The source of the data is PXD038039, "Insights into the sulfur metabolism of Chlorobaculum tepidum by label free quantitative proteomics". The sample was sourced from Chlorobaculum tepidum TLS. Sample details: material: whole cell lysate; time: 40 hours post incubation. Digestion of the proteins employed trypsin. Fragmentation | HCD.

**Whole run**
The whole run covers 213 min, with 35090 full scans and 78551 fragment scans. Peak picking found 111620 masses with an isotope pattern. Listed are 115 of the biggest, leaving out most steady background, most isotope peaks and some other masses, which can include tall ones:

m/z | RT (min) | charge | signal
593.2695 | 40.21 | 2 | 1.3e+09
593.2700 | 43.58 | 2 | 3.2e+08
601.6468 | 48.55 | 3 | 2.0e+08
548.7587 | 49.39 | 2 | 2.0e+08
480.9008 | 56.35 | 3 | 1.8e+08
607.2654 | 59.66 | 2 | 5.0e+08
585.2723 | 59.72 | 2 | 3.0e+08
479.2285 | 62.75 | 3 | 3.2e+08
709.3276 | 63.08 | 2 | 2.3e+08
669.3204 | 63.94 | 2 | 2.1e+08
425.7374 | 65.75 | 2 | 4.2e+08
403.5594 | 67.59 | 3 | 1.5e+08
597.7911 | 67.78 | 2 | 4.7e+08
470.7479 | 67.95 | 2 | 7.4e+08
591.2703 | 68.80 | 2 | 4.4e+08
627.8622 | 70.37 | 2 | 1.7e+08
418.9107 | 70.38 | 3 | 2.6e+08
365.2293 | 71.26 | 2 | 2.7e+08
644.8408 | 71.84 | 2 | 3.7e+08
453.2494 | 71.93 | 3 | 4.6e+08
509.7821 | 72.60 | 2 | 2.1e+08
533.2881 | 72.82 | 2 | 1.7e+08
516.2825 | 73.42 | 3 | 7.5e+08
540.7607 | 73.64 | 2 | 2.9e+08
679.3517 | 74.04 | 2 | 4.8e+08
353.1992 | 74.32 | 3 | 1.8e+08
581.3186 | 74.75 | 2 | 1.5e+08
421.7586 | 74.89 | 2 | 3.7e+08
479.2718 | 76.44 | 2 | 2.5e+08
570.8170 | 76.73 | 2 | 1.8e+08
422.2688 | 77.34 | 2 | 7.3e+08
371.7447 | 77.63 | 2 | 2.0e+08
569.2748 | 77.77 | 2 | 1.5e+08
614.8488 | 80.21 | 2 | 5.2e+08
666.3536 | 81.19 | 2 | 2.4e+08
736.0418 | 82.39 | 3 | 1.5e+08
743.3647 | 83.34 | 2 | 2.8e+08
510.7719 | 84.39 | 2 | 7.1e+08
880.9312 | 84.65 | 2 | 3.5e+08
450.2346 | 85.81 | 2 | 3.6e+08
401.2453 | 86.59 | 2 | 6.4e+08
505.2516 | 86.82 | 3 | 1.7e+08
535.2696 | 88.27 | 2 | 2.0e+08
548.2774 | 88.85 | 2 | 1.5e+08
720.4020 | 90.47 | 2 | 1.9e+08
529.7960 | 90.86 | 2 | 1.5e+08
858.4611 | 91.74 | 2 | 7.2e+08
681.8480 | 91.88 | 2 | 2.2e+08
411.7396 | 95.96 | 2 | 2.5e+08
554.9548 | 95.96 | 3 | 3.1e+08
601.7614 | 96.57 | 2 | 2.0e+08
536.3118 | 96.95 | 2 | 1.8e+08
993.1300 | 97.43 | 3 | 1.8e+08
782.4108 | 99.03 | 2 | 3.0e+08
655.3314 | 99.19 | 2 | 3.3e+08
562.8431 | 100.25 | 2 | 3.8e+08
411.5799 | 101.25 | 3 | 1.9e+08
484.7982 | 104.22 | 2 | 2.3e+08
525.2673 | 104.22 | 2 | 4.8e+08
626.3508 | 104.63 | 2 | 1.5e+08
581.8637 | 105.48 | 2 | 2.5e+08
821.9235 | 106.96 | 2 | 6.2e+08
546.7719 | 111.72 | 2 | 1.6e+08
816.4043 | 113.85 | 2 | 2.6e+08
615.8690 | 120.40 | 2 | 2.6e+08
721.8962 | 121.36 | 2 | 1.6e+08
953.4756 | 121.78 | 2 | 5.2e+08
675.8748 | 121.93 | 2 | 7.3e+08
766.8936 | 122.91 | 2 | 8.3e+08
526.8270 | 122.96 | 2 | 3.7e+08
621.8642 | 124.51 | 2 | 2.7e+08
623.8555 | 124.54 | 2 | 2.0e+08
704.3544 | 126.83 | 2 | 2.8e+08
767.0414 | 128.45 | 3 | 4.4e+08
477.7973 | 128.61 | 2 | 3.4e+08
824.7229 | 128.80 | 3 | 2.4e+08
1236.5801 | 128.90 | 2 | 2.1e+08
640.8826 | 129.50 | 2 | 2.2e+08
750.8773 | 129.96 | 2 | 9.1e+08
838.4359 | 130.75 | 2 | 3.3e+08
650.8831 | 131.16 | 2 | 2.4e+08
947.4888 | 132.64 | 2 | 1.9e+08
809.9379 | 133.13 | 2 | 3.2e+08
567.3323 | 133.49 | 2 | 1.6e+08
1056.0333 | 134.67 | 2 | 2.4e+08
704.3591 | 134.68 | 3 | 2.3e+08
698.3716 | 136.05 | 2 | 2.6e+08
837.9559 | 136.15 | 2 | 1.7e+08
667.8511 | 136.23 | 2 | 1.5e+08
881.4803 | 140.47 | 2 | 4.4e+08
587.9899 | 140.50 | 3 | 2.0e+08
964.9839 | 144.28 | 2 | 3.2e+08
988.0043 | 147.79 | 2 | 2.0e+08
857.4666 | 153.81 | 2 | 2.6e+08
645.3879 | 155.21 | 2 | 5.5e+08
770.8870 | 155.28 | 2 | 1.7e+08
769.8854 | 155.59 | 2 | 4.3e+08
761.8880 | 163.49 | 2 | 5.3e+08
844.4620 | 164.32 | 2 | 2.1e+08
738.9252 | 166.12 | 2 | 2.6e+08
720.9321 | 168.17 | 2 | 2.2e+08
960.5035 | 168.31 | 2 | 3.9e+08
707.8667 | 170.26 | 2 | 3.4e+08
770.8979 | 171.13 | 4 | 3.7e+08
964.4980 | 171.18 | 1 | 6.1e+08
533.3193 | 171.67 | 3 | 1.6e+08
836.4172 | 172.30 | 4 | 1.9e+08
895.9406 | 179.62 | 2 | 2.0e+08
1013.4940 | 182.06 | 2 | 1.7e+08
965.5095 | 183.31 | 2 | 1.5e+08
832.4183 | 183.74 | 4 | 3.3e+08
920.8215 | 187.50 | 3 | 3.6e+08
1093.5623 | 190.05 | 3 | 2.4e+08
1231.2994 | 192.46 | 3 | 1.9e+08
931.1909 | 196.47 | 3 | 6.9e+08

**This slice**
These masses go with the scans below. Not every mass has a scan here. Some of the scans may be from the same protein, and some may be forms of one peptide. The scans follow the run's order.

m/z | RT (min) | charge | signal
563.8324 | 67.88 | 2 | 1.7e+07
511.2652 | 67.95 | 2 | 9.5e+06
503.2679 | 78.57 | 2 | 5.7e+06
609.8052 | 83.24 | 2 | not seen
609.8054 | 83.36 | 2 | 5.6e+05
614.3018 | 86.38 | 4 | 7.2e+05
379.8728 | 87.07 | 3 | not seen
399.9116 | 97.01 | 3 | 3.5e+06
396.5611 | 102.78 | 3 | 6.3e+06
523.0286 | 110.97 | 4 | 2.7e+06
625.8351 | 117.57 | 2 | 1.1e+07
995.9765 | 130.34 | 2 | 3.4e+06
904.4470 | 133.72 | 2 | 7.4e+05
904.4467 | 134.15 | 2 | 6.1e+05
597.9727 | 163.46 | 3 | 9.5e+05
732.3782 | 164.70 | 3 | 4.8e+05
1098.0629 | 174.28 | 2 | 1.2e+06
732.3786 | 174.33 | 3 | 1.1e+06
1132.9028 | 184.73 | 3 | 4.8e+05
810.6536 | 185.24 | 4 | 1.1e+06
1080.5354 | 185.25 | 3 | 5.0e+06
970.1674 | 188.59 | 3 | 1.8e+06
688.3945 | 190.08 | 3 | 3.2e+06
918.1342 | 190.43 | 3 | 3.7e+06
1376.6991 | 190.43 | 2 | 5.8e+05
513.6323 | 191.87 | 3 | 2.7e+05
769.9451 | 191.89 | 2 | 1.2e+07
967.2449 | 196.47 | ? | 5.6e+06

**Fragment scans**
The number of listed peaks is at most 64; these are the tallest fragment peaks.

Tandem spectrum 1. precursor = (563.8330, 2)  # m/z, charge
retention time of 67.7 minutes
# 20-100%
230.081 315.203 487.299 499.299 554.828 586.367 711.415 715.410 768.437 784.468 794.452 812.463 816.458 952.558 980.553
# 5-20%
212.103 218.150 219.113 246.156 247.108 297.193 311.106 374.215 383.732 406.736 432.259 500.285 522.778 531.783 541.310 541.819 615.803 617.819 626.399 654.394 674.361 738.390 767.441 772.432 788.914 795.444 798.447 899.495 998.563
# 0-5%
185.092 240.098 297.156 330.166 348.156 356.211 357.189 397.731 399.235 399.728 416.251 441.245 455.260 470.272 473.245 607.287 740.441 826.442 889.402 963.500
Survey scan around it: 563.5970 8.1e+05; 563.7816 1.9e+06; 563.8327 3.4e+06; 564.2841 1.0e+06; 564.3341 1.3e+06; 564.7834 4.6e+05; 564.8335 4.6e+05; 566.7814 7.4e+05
Candidate sequences: {"RLEAALGTPAK": "99%"}
From: Tryptophan synthase beta chain (trpB-2, Q8KFX8)
Marked peaks:
218.150: y2
297.193: y3-H2O
315.203: y3
356.211: b7^2
397.731: b8-H2O^2
399.235: b3
406.736: b8^2
416.251: y4
455.260: b9^2
470.272: b4
541.310: b5
554.828: p-H2O^2
626.399: a6
654.394: b6
711.415: b7
784.468: a8
794.452: b8-H2O
812.463: b8
952.558: a10
980.553: b10
Likely co-fragmented peptide: YM[+15.9949]TEVLQAR/2 at m/z 563.78, with y2 246.156, b2 311.106, y3 374.215, y4 487.299, y5 586.367, y6 715.410, y7 816.458, y8 963.500

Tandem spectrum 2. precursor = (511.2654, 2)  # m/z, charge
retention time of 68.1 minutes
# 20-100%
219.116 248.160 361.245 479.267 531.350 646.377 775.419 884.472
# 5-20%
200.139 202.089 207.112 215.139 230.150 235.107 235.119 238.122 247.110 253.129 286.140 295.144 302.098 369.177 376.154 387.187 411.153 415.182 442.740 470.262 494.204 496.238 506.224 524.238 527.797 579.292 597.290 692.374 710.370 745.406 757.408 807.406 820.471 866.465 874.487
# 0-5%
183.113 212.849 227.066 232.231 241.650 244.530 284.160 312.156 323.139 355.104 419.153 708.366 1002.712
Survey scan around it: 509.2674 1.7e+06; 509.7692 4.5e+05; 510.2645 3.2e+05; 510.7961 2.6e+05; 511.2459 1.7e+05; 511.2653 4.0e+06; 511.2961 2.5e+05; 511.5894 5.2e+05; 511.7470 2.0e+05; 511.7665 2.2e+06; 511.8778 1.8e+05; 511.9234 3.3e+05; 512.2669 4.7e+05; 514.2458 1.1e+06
Candidate sequences: {"M[+15.9949]VEDGILTK": "99%"}
From: DUF3467 domain-containing protein (CT0924, Q8KDX0)
Marked peaks:
183.113: b2-CH4SO
215.139: internal LT
219.116: a2
230.150: y2-H2O
247.110: b2
248.160: y2
286.140: internal DGI
302.098: internal EDG
312.156: b3-CH4SO
361.245: y3
376.154: b3
415.182: internal EDGI
479.267: p-CH4SO^2
531.350: y5
597.290: b6-CH4SO
646.377: y6
710.370: b7-CH4SO
757.408: y7-H2O
775.419: y7
874.487: y8

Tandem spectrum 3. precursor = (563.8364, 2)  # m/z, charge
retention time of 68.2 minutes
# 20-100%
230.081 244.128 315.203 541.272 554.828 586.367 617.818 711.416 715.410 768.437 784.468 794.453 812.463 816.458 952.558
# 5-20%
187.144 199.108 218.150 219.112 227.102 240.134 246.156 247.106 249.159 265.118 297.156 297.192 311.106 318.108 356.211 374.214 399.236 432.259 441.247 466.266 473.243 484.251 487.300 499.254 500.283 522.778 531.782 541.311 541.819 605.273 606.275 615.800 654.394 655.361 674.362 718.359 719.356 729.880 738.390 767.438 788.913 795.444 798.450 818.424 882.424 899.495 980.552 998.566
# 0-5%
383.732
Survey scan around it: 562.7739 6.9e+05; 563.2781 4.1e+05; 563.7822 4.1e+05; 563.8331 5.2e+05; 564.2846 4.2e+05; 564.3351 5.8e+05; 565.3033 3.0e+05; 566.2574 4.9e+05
Same precursor as scan 1. Recurring here: scan 1's b5, b6, b7, b7^2, b8, b10, y2 and y3.
Candidate sequences: {"RLEAALGTPAK": "90%"}
From: Tryptophan synthase beta chain (trpB-2, Q8KFX8)
Marked peaks:
218.150: y2
297.192: y3-H2O
315.203: y3
356.211: b7^2
399.236: b3
541.311: b5
554.828: p-H2O^2
654.394: b6
711.416: b7
784.468: a8
794.453: b8-H2O
795.444: b8-NH3
812.463: b8
952.558: a10
980.552: b10
Likely co-fragmented peptide: YM[+15.9949]TEVLQAR/2 at m/z 563.78, with y2 246.156, b2 311.106, y3 374.214, y4 487.300, y5 586.367, y6 715.410, y7 816.458

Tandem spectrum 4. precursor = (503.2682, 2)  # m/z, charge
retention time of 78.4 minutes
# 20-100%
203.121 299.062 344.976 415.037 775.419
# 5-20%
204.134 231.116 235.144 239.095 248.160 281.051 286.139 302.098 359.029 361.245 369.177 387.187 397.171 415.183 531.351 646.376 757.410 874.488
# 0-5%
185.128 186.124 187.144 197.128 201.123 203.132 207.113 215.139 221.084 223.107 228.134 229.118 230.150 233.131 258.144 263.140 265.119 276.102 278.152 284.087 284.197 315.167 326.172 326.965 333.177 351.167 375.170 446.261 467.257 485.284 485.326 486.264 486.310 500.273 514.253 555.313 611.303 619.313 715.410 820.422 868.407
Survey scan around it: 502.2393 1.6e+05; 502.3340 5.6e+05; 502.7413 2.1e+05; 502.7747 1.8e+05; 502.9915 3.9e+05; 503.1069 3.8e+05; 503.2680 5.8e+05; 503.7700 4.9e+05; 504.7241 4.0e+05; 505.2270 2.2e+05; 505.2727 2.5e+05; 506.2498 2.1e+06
Against scan 2, this peptide measures about 15.99 Da lighter. The peaks in common include that scan's y2, y3, y5, y6, y7 and y8. Shifted by that mass: that scan's b2 to 231.116.
Candidate sequences: {"MVEDGILTK": "99%"}
From: DUF3467 domain-containing protein (CT0924, Q8KDX0)
Marked peaks:
187.144: internal LT-CO
197.128: internal LT-H2O
201.123: internal VE-CO
203.121: a2
215.139: internal LT
229.118: internal VE
230.150: y2-H2O
231.116: b2
248.160: y2
284.087: internal EDG-H2O
284.197: internal GIL
286.139: internal DGI
302.098: internal EDG
361.245: y3
415.183: internal EDGI
531.351: y5
646.376: y6
757.410: y7-H2O
775.419: y7
874.488: y8

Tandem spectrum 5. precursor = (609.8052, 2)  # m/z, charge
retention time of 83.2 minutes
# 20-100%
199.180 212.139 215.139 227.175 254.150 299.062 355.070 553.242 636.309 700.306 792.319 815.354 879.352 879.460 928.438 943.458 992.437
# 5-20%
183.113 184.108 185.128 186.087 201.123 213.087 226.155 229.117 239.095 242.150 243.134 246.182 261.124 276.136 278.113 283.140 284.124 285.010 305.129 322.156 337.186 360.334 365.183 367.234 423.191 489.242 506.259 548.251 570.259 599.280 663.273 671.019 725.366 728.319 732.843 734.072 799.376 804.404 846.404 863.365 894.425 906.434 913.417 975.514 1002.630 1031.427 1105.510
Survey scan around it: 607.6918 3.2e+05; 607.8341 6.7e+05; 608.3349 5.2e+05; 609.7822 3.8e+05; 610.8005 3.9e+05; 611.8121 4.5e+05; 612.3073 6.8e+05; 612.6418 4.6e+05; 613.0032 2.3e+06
Candidate sequences: {"ILLSEDEM[+15.9949]PR": "99%"}
From: Tryptophan synthase beta chain (trpB-2, Q8KFX8)
Marked peaks:
199.180: a2
227.175: b2
548.251: y4
599.280: y5-CH4SO
663.273: y5
728.319: y6-CH4SO
792.319: y6
815.354: y7-CH4SO
879.352: y7
928.438: y8-CH4SO
992.437: y8
1105.510: y9

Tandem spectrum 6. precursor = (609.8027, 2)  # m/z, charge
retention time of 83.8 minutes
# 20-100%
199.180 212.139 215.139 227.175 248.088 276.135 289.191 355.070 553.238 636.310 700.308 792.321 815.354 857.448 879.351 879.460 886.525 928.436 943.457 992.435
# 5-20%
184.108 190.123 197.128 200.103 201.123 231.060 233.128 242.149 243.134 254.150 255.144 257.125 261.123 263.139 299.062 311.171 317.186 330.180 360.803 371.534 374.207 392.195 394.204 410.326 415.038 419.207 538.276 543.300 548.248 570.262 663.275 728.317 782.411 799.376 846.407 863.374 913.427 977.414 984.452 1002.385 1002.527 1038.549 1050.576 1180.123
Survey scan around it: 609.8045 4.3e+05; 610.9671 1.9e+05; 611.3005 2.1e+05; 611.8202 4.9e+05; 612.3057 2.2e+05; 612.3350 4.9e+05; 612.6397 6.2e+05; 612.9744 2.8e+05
Same precursor as scan 5. Recurring here: that scan's b2, y4, y5, y6, y7 and y8.
Candidate sequences: {"ILLSEDEM[+15.9949]PR": "99%"}
From: Tryptophan synthase beta chain (trpB-2, Q8KFX8)
Marked peaks:
199.180: a2
227.175: b2
255.144: y2-NH3
419.207: y3
548.248: y4
663.275: y5
728.317: y6-CH4SO
792.321: y6
815.354: y7-CH4SO
879.351: y7
928.436: y8-CH4SO
992.435: y8

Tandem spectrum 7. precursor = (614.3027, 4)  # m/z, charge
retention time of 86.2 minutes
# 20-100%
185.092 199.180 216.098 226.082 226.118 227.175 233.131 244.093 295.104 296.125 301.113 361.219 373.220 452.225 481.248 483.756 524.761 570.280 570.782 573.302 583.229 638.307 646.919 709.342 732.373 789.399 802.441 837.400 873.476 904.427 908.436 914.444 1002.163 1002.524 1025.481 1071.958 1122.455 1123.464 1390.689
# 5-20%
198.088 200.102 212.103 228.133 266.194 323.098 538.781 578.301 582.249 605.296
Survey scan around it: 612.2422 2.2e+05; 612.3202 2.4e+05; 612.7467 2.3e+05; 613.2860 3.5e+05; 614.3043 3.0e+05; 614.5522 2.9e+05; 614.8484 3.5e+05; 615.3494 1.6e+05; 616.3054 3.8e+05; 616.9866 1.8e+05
Candidate sequences: {"NEGVSPAGSHKPNTAVAQAWYNR": "90%"}
From: Tryptophan synthase beta chain (trpB-2, Q8KFX8)
Marked peaks:
216.098: a2
226.082: b2-H2O
226.118: internal PAG
244.093: b2
301.113: b3
452.225: y3
578.301: internal PAGSHK
638.307: y4
709.342: y5
837.400: y6
908.436: y7
1390.689: y12

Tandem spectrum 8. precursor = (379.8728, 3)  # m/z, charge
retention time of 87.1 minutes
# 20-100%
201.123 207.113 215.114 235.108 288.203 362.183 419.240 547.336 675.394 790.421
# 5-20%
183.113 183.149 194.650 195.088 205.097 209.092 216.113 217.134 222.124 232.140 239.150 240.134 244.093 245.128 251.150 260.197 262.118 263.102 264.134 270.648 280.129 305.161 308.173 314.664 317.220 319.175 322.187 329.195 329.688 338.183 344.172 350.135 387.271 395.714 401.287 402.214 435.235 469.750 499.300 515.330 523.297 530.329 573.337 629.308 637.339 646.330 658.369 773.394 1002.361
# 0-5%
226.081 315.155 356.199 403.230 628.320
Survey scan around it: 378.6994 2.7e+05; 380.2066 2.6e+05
Candidate sequences: {"ISFDQKPFR": "99%"}
From: Tryptophan synthase beta chain (trpB-2, Q8KFX8)
Marked peaks:
183.113: b2-H2O
201.123: b2
305.161: y2-NH3
322.187: y2
329.688: y5-NH3^2
350.135: internal SFD
395.714: y6^2
402.214: y3-NH3
419.240: y3
547.336: y4
658.369: y5-NH3
675.394: y5
773.394: y6-NH3
790.421: y6

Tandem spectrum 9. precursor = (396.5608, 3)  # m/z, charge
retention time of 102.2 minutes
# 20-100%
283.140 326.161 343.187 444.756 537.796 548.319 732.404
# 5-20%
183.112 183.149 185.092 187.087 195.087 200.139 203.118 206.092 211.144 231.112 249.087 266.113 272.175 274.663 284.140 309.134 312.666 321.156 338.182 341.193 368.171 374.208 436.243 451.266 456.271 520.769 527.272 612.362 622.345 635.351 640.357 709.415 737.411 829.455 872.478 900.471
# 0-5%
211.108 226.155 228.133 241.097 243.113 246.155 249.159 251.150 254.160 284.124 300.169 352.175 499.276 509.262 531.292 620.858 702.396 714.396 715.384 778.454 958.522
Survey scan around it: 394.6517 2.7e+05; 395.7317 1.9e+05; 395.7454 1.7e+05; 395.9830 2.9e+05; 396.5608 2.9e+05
Candidate sequences: {"LWRPSPLYR": "99%"}
From: Tryptophan synthase beta chain (trpB-2, Q8KFX8)
Marked peaks:
183.149: internal PL-CO
185.092: internal PS
211.144: internal PL
254.160: internal RP
272.175: a2
274.663: y4^2
300.169: b2
321.156: y2-NH3
338.182: y2
341.193: internal RPS
343.187: internal WR
374.208: internal PLY
436.243: y7-NH3^2
444.756: y7^2
451.266: y3
456.271: b3
527.272: internal WRPS
531.292: y4-NH3
537.796: y8^2
548.319: y4
612.362: a5
622.345: b5-H2O
635.351: y5
640.357: b5
709.415: a6
714.396: y6-H2O
715.384: y6-NH3
732.404: y6
737.411: b6

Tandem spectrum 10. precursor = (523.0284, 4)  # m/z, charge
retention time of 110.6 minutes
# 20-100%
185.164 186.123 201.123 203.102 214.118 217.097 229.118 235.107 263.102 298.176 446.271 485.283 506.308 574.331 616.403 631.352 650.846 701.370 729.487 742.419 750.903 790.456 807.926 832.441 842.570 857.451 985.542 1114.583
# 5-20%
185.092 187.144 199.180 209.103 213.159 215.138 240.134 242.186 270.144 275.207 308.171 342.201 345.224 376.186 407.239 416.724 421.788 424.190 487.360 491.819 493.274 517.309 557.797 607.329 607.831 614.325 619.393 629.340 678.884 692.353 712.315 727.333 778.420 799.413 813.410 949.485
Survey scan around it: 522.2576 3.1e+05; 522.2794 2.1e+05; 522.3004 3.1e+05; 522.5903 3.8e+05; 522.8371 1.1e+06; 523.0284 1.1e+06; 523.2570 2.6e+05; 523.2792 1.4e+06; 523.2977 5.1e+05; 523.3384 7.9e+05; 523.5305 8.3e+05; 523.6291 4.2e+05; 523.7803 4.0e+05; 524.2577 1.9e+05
Candidate sequences: {"FDLVNVTSVEKDKEPNVR": "99%"}
From: DUF3467 domain-containing protein (CT0924, Q8KDX0)
Marked peaks:
235.107: a2
263.102: b2
376.186: b3
485.283: y4
493.274: y8^2
557.797: y9^2
607.329: y10^2
607.831: y10^2 M+1
614.325: y5
650.846: y11^2
701.370: y12^2
742.419: y6
750.903: y13^2
799.413: y14-NH3^2
807.926: y14^2
857.451: y7
949.485: b17-NH3^2
985.542: y8
1114.583: y9

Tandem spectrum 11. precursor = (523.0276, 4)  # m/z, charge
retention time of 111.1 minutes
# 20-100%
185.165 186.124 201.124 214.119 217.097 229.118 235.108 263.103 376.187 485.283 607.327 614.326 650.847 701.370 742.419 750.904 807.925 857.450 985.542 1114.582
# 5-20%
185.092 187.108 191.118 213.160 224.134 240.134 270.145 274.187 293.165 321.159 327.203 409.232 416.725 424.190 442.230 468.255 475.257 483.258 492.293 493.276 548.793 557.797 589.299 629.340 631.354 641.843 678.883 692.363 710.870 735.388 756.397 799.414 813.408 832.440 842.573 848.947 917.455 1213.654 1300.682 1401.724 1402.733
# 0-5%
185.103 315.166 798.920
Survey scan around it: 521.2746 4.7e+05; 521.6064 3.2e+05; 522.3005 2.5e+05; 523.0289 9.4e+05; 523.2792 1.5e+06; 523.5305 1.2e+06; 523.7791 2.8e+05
The same precursor as scan 10. Shared peaks include that scan's y8^2, y9, y9^2, y10^2, y11^2, y12^2, y13^2 and y14^2.
Candidate sequences: {"FDLVNVTSVEKDKEPNVR": "99%"}
From: DUF3467 domain-containing protein (CT0924, Q8KDX0)
Marked peaks:
185.165: internal LV-CO
186.124: internal VN-CO
187.108: internal SV
201.124: internal VT
213.160: internal LV
214.119: internal VN
229.118: internal DL
235.108: a2
263.103: b2
274.187: y2
315.166: internal NVT
327.203: internal LVN
376.187: b3
442.230: internal DLVN
468.255: y4-NH3
475.257: b4
485.283: y4
493.276: y8^2
548.793: y9-H2O^2
557.797: y9^2
589.299: b5
607.327: y10^2
614.326: y5
641.843: y11-H2O^2
650.847: y11^2
692.363: y12-H2O^2
701.370: y12^2
742.419: y6
750.904: y13^2
798.920: y14-H2O^2
799.414: y14-NH3^2
807.925: y14^2
848.947: y15-NH3^2
857.450: y7
985.542: y8
1114.582: y9
1213.654: y10
1300.682: y11
1401.724: y12
1402.733: y12 M+1

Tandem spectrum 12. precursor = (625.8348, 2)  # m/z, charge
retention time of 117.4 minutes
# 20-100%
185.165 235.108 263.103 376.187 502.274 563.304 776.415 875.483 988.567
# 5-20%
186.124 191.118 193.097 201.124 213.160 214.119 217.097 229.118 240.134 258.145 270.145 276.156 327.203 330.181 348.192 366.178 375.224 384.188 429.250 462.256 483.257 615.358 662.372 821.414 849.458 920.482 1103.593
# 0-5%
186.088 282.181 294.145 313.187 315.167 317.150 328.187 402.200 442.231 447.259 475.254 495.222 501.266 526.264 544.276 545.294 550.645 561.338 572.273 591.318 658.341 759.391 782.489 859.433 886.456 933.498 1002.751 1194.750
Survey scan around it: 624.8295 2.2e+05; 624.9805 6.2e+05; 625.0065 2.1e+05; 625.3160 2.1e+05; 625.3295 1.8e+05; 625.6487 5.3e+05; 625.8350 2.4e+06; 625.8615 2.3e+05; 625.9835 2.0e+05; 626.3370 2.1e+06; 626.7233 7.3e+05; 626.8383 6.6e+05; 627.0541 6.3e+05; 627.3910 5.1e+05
Relative to scan 11, this peptide measures about 838.43 Da lighter. Recurring here: that scan's b2, b3 and b4. Moved by the same mass: scan 11's y9 to 276.156 (y2 here), y10 to 375.224 (y3 here), y11 to 462.256 (y4 here), y12 to 563.304 (y5 here).
Candidate sequences: {"FDLVNVTSVEK": "99%"}
From: DUF3467 domain-containing protein (CT0924, Q8KDX0)
Marked peaks:
185.165: internal LV-CO
186.124: internal VN-CO
201.124: internal VT
213.160: internal LV
214.119: internal VN
229.118: internal DL
235.108: a2
258.145: y2-H2O
263.103: b2
276.156: y2
313.187: internal VNV
315.167: internal NVT
327.203: internal LVN
328.187: internal DLV
348.192: a3
375.224: y3
376.187: b3
402.200: internal NVTS
442.231: internal DLVN
447.259: a4
462.256: y4
475.254: b4
545.294: y5-H2O
563.304: y5
572.273: b5-NH3
662.372: y6
759.391: y7-NH3
776.415: y7
875.483: y8
988.567: y9
1103.593: y10

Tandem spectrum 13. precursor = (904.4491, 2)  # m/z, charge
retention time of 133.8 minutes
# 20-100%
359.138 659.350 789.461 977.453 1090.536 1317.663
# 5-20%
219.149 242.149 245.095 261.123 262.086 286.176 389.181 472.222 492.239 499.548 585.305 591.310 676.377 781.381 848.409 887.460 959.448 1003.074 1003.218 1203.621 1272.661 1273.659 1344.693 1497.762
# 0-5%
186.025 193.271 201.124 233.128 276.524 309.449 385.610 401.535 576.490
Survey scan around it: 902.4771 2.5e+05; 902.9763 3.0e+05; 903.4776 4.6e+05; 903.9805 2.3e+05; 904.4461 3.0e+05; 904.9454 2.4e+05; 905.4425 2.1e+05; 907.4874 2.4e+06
Candidate sequences: {"VFPM[+15.9949]NLIEQEVSTER": "99%"}
From: Tryptophan synthase beta chain (trpB-2, Q8KFX8)
Marked peaks:
219.149: a2
359.138: internal PM[+15.9949]N
472.222: internal PM[+15.9949]NL
492.239: y4
585.305: internal PM[+15.9949]NLI
591.310: y5
781.381: y13^2
848.409: y7
959.448: y8-H2O
977.453: y8
1090.536: y9
1203.621: y10
1317.663: y11
1497.762: y13-CH4SO

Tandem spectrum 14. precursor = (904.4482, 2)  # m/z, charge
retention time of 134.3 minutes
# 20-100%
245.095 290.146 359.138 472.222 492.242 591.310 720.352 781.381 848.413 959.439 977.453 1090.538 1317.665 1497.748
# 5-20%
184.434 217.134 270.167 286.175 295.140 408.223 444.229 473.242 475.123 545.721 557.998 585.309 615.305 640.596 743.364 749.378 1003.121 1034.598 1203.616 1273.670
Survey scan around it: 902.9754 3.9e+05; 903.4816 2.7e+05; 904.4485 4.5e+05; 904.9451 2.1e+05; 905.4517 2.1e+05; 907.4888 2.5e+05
Same precursor as scan 13. Shared peaks include scan 13's y4, y5, y7, y8, y9, y10, y11 and y13^2.
Candidate sequences: {"VFPM[+15.9949]NLIEQEVSTER": "99%"}
From: Tryptophan synthase beta chain (trpB-2, Q8KFX8)
Marked peaks:
245.095: internal PM[+15.9949]
359.138: internal PM[+15.9949]N
472.222: internal PM[+15.9949]NL
492.242: y4
585.309: internal PM[+15.9949]NLI
591.310: y5
720.352: y6
749.378: y13-CH4SO^2
781.381: y13^2
848.413: y7
959.439: y8-H2O
977.453: y8
1090.538: y9
1203.616: y10
1317.665: y11
1497.748: y13-CH4SO

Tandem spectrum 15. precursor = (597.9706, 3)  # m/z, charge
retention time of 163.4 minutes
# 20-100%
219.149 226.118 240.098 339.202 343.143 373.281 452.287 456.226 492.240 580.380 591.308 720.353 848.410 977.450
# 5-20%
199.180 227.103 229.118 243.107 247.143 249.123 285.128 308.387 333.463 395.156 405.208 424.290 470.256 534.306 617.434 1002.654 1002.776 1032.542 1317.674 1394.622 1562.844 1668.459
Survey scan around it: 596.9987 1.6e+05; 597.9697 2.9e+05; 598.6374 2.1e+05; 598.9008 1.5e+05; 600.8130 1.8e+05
Relative to scan 14, this peptide measures about 15.99 Da lighter. The peaks in common include that scan's y4, y5, y6, y7, y8 and y11.
Candidate sequences: {"VFPMNLIEQEVSTER": "99%"}
From: Tryptophan synthase beta chain (trpB-2, Q8KFX8)
Marked peaks:
219.149: a2
247.143: b2
343.143: internal PMN
405.208: y3
456.226: internal PMNL
492.240: y4
591.308: y5
720.353: y6
848.410: y7
977.450: y8
1317.674: y11

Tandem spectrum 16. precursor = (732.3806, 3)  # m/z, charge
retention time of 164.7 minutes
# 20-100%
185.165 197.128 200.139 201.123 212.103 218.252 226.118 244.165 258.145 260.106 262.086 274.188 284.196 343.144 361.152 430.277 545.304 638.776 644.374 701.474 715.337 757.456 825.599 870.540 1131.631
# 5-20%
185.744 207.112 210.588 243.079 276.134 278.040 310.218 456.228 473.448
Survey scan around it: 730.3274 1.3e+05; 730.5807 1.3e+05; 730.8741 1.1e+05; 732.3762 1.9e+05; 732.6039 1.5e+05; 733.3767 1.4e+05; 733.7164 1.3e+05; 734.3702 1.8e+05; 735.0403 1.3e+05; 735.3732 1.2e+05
Candidate sequences: {"MQTIYADGIANM[+15.9949]LLVDGVVR": "90%"}
From: DUF3467 domain-containing protein (CT0924, Q8KDX0)
Marked peaks:
243.079: b2-NH3
260.106: b2
262.086: internal NM[+15.9949]
274.188: y2
343.144: b3-H2O
361.152: b3
430.277: y4
456.228: b4-H2O
545.304: y5
644.374: y6
757.456: y7
870.540: y8

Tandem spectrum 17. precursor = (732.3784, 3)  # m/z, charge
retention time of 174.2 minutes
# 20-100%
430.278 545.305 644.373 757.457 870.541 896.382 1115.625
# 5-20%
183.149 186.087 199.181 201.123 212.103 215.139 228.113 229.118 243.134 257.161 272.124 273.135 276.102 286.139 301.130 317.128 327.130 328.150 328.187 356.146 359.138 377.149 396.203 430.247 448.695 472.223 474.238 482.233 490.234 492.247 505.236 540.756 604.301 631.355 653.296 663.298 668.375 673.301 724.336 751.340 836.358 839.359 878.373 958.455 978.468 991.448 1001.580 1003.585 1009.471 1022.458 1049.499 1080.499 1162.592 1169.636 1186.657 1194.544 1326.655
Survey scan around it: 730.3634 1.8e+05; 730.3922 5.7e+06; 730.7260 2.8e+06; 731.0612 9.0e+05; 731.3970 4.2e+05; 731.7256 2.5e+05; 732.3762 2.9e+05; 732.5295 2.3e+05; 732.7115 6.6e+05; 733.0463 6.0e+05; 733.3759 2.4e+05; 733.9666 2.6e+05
Same precursor as scan 16, but 10 min later. A modification may sit on another residue here, which would move the fragments between the two sites. The peaks in common include that scan's y4, y5, y6, y7 and y8.
Candidate sequences: {"M[+15.9949]QTIYADGIANMLLVDGVVR": "99%"}
From: DUF3467 domain-containing protein (CT0924, Q8KDX0)
Marked peaks:
186.087: internal AN
212.103: b2-CH4SO
215.139: internal TI
257.161: y2-NH3
272.124: internal VDG
276.102: b2
286.139: internal DGI
317.128: internal ANM
328.187: internal LVD
359.138: b3-H2O
377.149: b3
430.278: y4
472.223: b4-H2O
490.234: b4
545.305: y5
644.373: y6
653.296: b5
724.336: b6
757.457: y7
839.359: b7
870.541: y8
878.373: b8-H2O
896.382: b8
991.448: b9-H2O
1001.580: y9
1009.471: b9
1080.499: b10
1115.625: y10
1169.636: y11-NH3
1186.657: y11
1194.544: b11

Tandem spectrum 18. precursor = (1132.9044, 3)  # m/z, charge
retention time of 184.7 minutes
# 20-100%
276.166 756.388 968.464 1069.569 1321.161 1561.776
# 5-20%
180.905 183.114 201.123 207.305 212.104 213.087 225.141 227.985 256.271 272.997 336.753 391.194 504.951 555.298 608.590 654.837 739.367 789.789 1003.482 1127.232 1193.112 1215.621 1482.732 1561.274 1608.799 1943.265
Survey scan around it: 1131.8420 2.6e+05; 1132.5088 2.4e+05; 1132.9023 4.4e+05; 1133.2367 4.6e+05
Candidate sequences: {"RILEEDPDTPGSLGIAISEAIEQAVERDDTR picked at isotope +1": "55%", "something else": "45%"}
From: Tryptophan synthase beta chain (trpB-2, Q8KFX8), if the peptide is right
Marked peaks:
276.166: y2
391.194: y3
739.367: b6-NH3
756.388: b6
968.464: b8

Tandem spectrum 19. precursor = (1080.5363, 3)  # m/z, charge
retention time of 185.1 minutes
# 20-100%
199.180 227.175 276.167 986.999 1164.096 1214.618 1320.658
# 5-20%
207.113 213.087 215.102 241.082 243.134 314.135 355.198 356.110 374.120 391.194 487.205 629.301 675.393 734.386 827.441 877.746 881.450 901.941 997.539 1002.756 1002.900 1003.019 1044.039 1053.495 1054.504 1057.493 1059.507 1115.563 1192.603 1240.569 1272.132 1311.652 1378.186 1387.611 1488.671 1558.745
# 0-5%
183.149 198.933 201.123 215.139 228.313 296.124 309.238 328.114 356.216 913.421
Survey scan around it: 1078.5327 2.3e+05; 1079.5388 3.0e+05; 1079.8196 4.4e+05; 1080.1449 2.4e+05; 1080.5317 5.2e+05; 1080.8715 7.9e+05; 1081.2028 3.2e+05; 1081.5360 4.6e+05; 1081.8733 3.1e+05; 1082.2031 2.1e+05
Candidate sequences: {"ILEEDPDTPGSLGIAISEAIEQAVERDDTR": "90%"}
From: Tryptophan synthase beta chain (trpB-2, Q8KFX8)
Marked peaks:
199.180: a2
201.123: internal SL
213.087: internal DP
215.139: internal LE-CO
227.175: b2
243.134: internal LE
276.167: y2
296.124: internal PDT-H2O
314.135: internal PDT
328.114: internal DPD
355.198: internal PGSL
356.110: internal EED-H2O
356.216: b3
374.120: internal EED
391.194: y3
487.205: internal LEED
901.941: y16^2
913.421: b8
986.999: y18^2
1115.563: y21^2
1164.096: y22^2
1214.618: y23^2
1272.132: y24^2
1311.652: y25-H2O^2
1320.658: y25^2
Likely co-fragmented peptide: LRDVSYFGDADQFSFTGSADDDVVYQYR/3 at m/z 1079.49, with y4 629.301, b6 734.386, y6 827.441, b7 881.450, b9 1053.495, y8 1057.493, y12 1387.611

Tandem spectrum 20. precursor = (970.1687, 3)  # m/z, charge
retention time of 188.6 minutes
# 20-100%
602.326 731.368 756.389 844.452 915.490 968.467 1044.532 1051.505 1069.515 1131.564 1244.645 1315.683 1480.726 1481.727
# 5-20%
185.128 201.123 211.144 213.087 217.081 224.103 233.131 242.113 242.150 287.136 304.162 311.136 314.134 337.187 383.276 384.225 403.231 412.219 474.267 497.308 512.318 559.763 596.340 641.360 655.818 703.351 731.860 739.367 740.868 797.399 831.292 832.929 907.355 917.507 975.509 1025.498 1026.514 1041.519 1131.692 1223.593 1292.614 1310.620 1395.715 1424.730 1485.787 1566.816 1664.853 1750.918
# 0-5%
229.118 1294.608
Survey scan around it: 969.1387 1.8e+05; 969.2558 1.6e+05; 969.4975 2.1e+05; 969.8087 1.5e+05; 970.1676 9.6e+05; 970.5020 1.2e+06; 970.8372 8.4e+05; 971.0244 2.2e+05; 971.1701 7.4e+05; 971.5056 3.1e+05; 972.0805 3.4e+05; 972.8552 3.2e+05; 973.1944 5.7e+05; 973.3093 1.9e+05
Candidate sequences: {"RILEEDPDTPGSLGIAISEAIEQAVER": "99%"}
From: Tryptophan synthase beta chain (trpB-2, Q8KFX8)
Marked peaks:
185.128: internal IA
201.123: internal SL
213.087: internal DP
217.081: internal DT
224.103: internal PGS-H2O
229.118: internal VE
242.113: internal PGS
242.150: internal GIA
287.136: y2-NH3
304.162: y2
314.134: internal PDT
383.276: b3
403.231: y3
412.219: internal PGSLG
474.267: y4
512.318: b4
602.326: y5
641.360: b5
655.818: b12^2
703.351: b13-H2O^2
731.368: y6
731.860: b14-H2O^2
739.367: b6-NH3
740.868: b14^2
756.389: b6
832.929: b16^2
844.452: y7
915.490: y8
968.467: b8
1026.514: y9-H2O
1041.519: a9
1044.532: y9
1051.505: b9-H2O
1069.515: b9
1131.564: y10
1223.593: b11
1244.645: y11
1292.614: b12-H2O
1310.620: b12
1315.683: y12
1480.726: b14
1481.727: b14 M+1
1485.787: y14
1664.853: b16

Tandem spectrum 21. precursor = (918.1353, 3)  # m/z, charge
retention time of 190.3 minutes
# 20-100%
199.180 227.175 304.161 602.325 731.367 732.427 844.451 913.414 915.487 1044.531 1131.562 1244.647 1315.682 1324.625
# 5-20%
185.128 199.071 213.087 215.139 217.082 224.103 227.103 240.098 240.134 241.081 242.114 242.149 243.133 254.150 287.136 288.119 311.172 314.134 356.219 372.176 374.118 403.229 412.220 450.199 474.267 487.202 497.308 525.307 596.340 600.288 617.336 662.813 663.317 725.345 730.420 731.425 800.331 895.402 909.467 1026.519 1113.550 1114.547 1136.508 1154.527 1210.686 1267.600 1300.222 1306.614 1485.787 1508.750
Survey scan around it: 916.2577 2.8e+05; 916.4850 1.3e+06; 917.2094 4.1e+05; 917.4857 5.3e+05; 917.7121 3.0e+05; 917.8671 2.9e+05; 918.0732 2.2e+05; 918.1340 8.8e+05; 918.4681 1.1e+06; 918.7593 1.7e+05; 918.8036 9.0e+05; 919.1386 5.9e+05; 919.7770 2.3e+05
Compared with scan 20, this peptide measures about 156.10 Da lighter. Recurring here: scan 20's y6, y7, y8, y9, y10, y11, y12 and y14. Shifted by that mass: that scan's b3 to 227.175 (b2 here), b4 to 356.219 (b3 here), b6 to 600.288 (b5 here), b9 to 913.414 (b8 here), b12 to 1154.527 (b11 here).
Candidate sequences: {"ILEEDPDTPGSLGIAISEAIEQAVER": "99%"}
From: Tryptophan synthase beta chain (trpB-2, Q8KFX8)
Marked peaks:
185.128: internal IA
199.071: internal DT-H2O
199.180: a2
213.087: internal DP
215.139: internal LE-CO
217.082: internal DT
224.103: internal PGS-H2O
227.175: b2
242.114: internal PGS
242.149: internal GIA
243.133: internal LE
287.136: y2-NH3
288.119: internal SEA
304.161: y2
314.134: internal PDT
356.219: b3
372.176: internal LEE
374.118: internal EED
403.229: y3
412.220: internal PGSLG
474.267: y4
487.202: internal LEED
600.288: b5
602.325: y5
731.367: y6
844.451: y7
895.402: b8-H2O
913.414: b8
915.487: y8
1026.519: y9-H2O
1044.531: y9
1113.550: y10-H2O
1131.562: y10
1136.508: b11-H2O
1154.527: b11
1244.647: y11
1267.600: b12
1306.614: b13-H2O
1315.682: y12
1324.625: b13
1485.787: y14
1508.750: b15

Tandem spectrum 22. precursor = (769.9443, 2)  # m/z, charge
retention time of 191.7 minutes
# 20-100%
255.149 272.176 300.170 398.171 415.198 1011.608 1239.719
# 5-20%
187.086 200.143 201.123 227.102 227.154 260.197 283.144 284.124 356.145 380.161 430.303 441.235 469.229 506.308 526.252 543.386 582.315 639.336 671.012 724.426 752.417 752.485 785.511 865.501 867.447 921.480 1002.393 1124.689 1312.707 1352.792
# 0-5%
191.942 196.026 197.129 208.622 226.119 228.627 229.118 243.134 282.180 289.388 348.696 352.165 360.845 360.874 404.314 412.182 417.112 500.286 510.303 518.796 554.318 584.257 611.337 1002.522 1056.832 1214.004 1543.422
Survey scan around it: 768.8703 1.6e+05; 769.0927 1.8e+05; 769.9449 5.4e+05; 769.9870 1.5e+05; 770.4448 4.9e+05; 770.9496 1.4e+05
Candidate sequences: {"WIDIPEEILGILK": "99%"}
From: Tryptophan synthase beta chain (trpB-2, Q8KFX8)
Marked peaks:
201.123: internal ID-CO
227.102: internal PE
229.118: internal ID
243.134: internal EI
260.197: y2
272.176: a2
300.170: b2
356.145: internal PEE
415.198: b3
430.303: y4
469.229: internal IPEE
506.308: y9^2
543.386: y5
582.315: internal PEEIL
639.336: internal PEEILG
785.511: y7
1011.608: y9
1124.689: y10
1239.719: y11
1352.792: y12

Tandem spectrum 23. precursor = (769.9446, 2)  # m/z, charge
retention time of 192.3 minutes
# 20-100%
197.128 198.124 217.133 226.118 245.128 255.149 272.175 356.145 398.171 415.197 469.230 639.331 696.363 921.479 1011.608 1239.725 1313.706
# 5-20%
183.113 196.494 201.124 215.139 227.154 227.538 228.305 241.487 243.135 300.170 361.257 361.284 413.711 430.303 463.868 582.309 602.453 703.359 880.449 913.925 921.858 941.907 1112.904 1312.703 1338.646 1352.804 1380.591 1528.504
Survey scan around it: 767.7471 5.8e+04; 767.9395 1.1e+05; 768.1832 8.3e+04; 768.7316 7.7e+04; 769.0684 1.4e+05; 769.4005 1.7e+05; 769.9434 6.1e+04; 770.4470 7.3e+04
The same precursor as scan 22. Recurring here: scan 22's b2, b3, y4, y9, y11 and y12.
Candidate sequences: {"WIDIPEEILGILK": "90%"}
From: Tryptophan synthase beta chain (trpB-2, Q8KFX8)
Marked peaks:
272.175: a2
300.170: b2
356.145: internal PEE
415.197: b3
430.303: y4
469.230: internal IPEE
582.309: internal PEEIL
639.331: internal PEEILG
1011.608: y9
1239.725: y11
1352.804: y12

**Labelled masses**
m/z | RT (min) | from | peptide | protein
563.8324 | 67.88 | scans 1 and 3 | RLEAALGTPAK | trpB-2
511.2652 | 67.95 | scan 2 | M[+15.9949]VEDGILTK | DUF3467 domain-containing protein (Q8KDX0)
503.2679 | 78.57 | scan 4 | MVEDGILTK | DUF3467 domain-containing protein (Q8KDX0)
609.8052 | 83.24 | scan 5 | ILLSEDEM[+15.9949]PR | trpB-2
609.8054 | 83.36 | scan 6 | ILLSEDEM[+15.9949]PR | trpB-2
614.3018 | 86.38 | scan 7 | NEGVSPAGSHKPNTAVAQAWYNR | trpB-2
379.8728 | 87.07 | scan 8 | ISFDQKPFR | trpB-2
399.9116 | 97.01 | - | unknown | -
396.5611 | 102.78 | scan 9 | LWRPSPLYR | trpB-2
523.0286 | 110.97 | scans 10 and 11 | FDLVNVTSVEKDKEPNVR | DUF3467 domain-containing protein (Q8KDX0)
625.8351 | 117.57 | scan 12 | FDLVNVTSVEK | DUF3467 domain-containing protein (Q8KDX0)
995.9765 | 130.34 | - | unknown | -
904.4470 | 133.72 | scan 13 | VFPM[+15.9949]NLIEQEVSTER | trpB-2
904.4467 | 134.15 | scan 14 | VFPM[+15.9949]NLIEQEVSTER | trpB-2
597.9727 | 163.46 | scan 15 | VFPMNLIEQEVSTER | trpB-2
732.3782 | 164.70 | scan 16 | MQTIYADGIANM[+15.9949]LLVDGVVR | DUF3467 domain-containing protein (Q8KDX0)
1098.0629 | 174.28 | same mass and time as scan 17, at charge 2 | M[+15.9949]QTIYADGIANMLLVDGVVR | DUF3467 domain-containing protein (Q8KDX0)
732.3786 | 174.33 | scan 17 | M[+15.9949]QTIYADGIANMLLVDGVVR | DUF3467 domain-containing protein (Q8KDX0)
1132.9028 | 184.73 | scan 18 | RILEEDPDTPGSLGIAISEAIEQAVERDDTR picked at isotope +1 (uncertain) | trpB-2, if the peptide is right
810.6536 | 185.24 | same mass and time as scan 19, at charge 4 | ILEEDPDTPGSLGIAISEAIEQAVERDDTR | trpB-2
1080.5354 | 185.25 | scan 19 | ILEEDPDTPGSLGIAISEAIEQAVERDDTR | trpB-2
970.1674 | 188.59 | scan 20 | RILEEDPDTPGSLGIAISEAIEQAVER | trpB-2
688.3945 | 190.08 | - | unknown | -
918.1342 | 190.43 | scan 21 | ILEEDPDTPGSLGIAISEAIEQAVER | trpB-2
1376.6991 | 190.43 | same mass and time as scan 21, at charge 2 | ILEEDPDTPGSLGIAISEAIEQAVER | trpB-2
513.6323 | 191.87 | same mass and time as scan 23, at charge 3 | WIDIPEEILGILK | trpB-2
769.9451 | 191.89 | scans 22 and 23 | WIDIPEEILGILK | trpB-2
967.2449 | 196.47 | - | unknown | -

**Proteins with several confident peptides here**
- Scans 1, 3, 5, 6, 7, 8, 9, 13, 14, 15, 19, 20, 21, 22 and 23: 10 peptides of Tryptophan synthase beta chain (trpB-2, Q8KFX8). These scans cover residues 8-17, 49-85, 88-98, 103-125, 163-171 and 195-225 of its 458 residues. Scan 18 may belong here too.
- Scans 2, 4, 10, 11, 12, 16 and 17: 4 peptides of DUF3467 domain-containing protein (CT0924, Q8KDX0). These scans cover residues 17-54 and 80-88 of its 94 residues.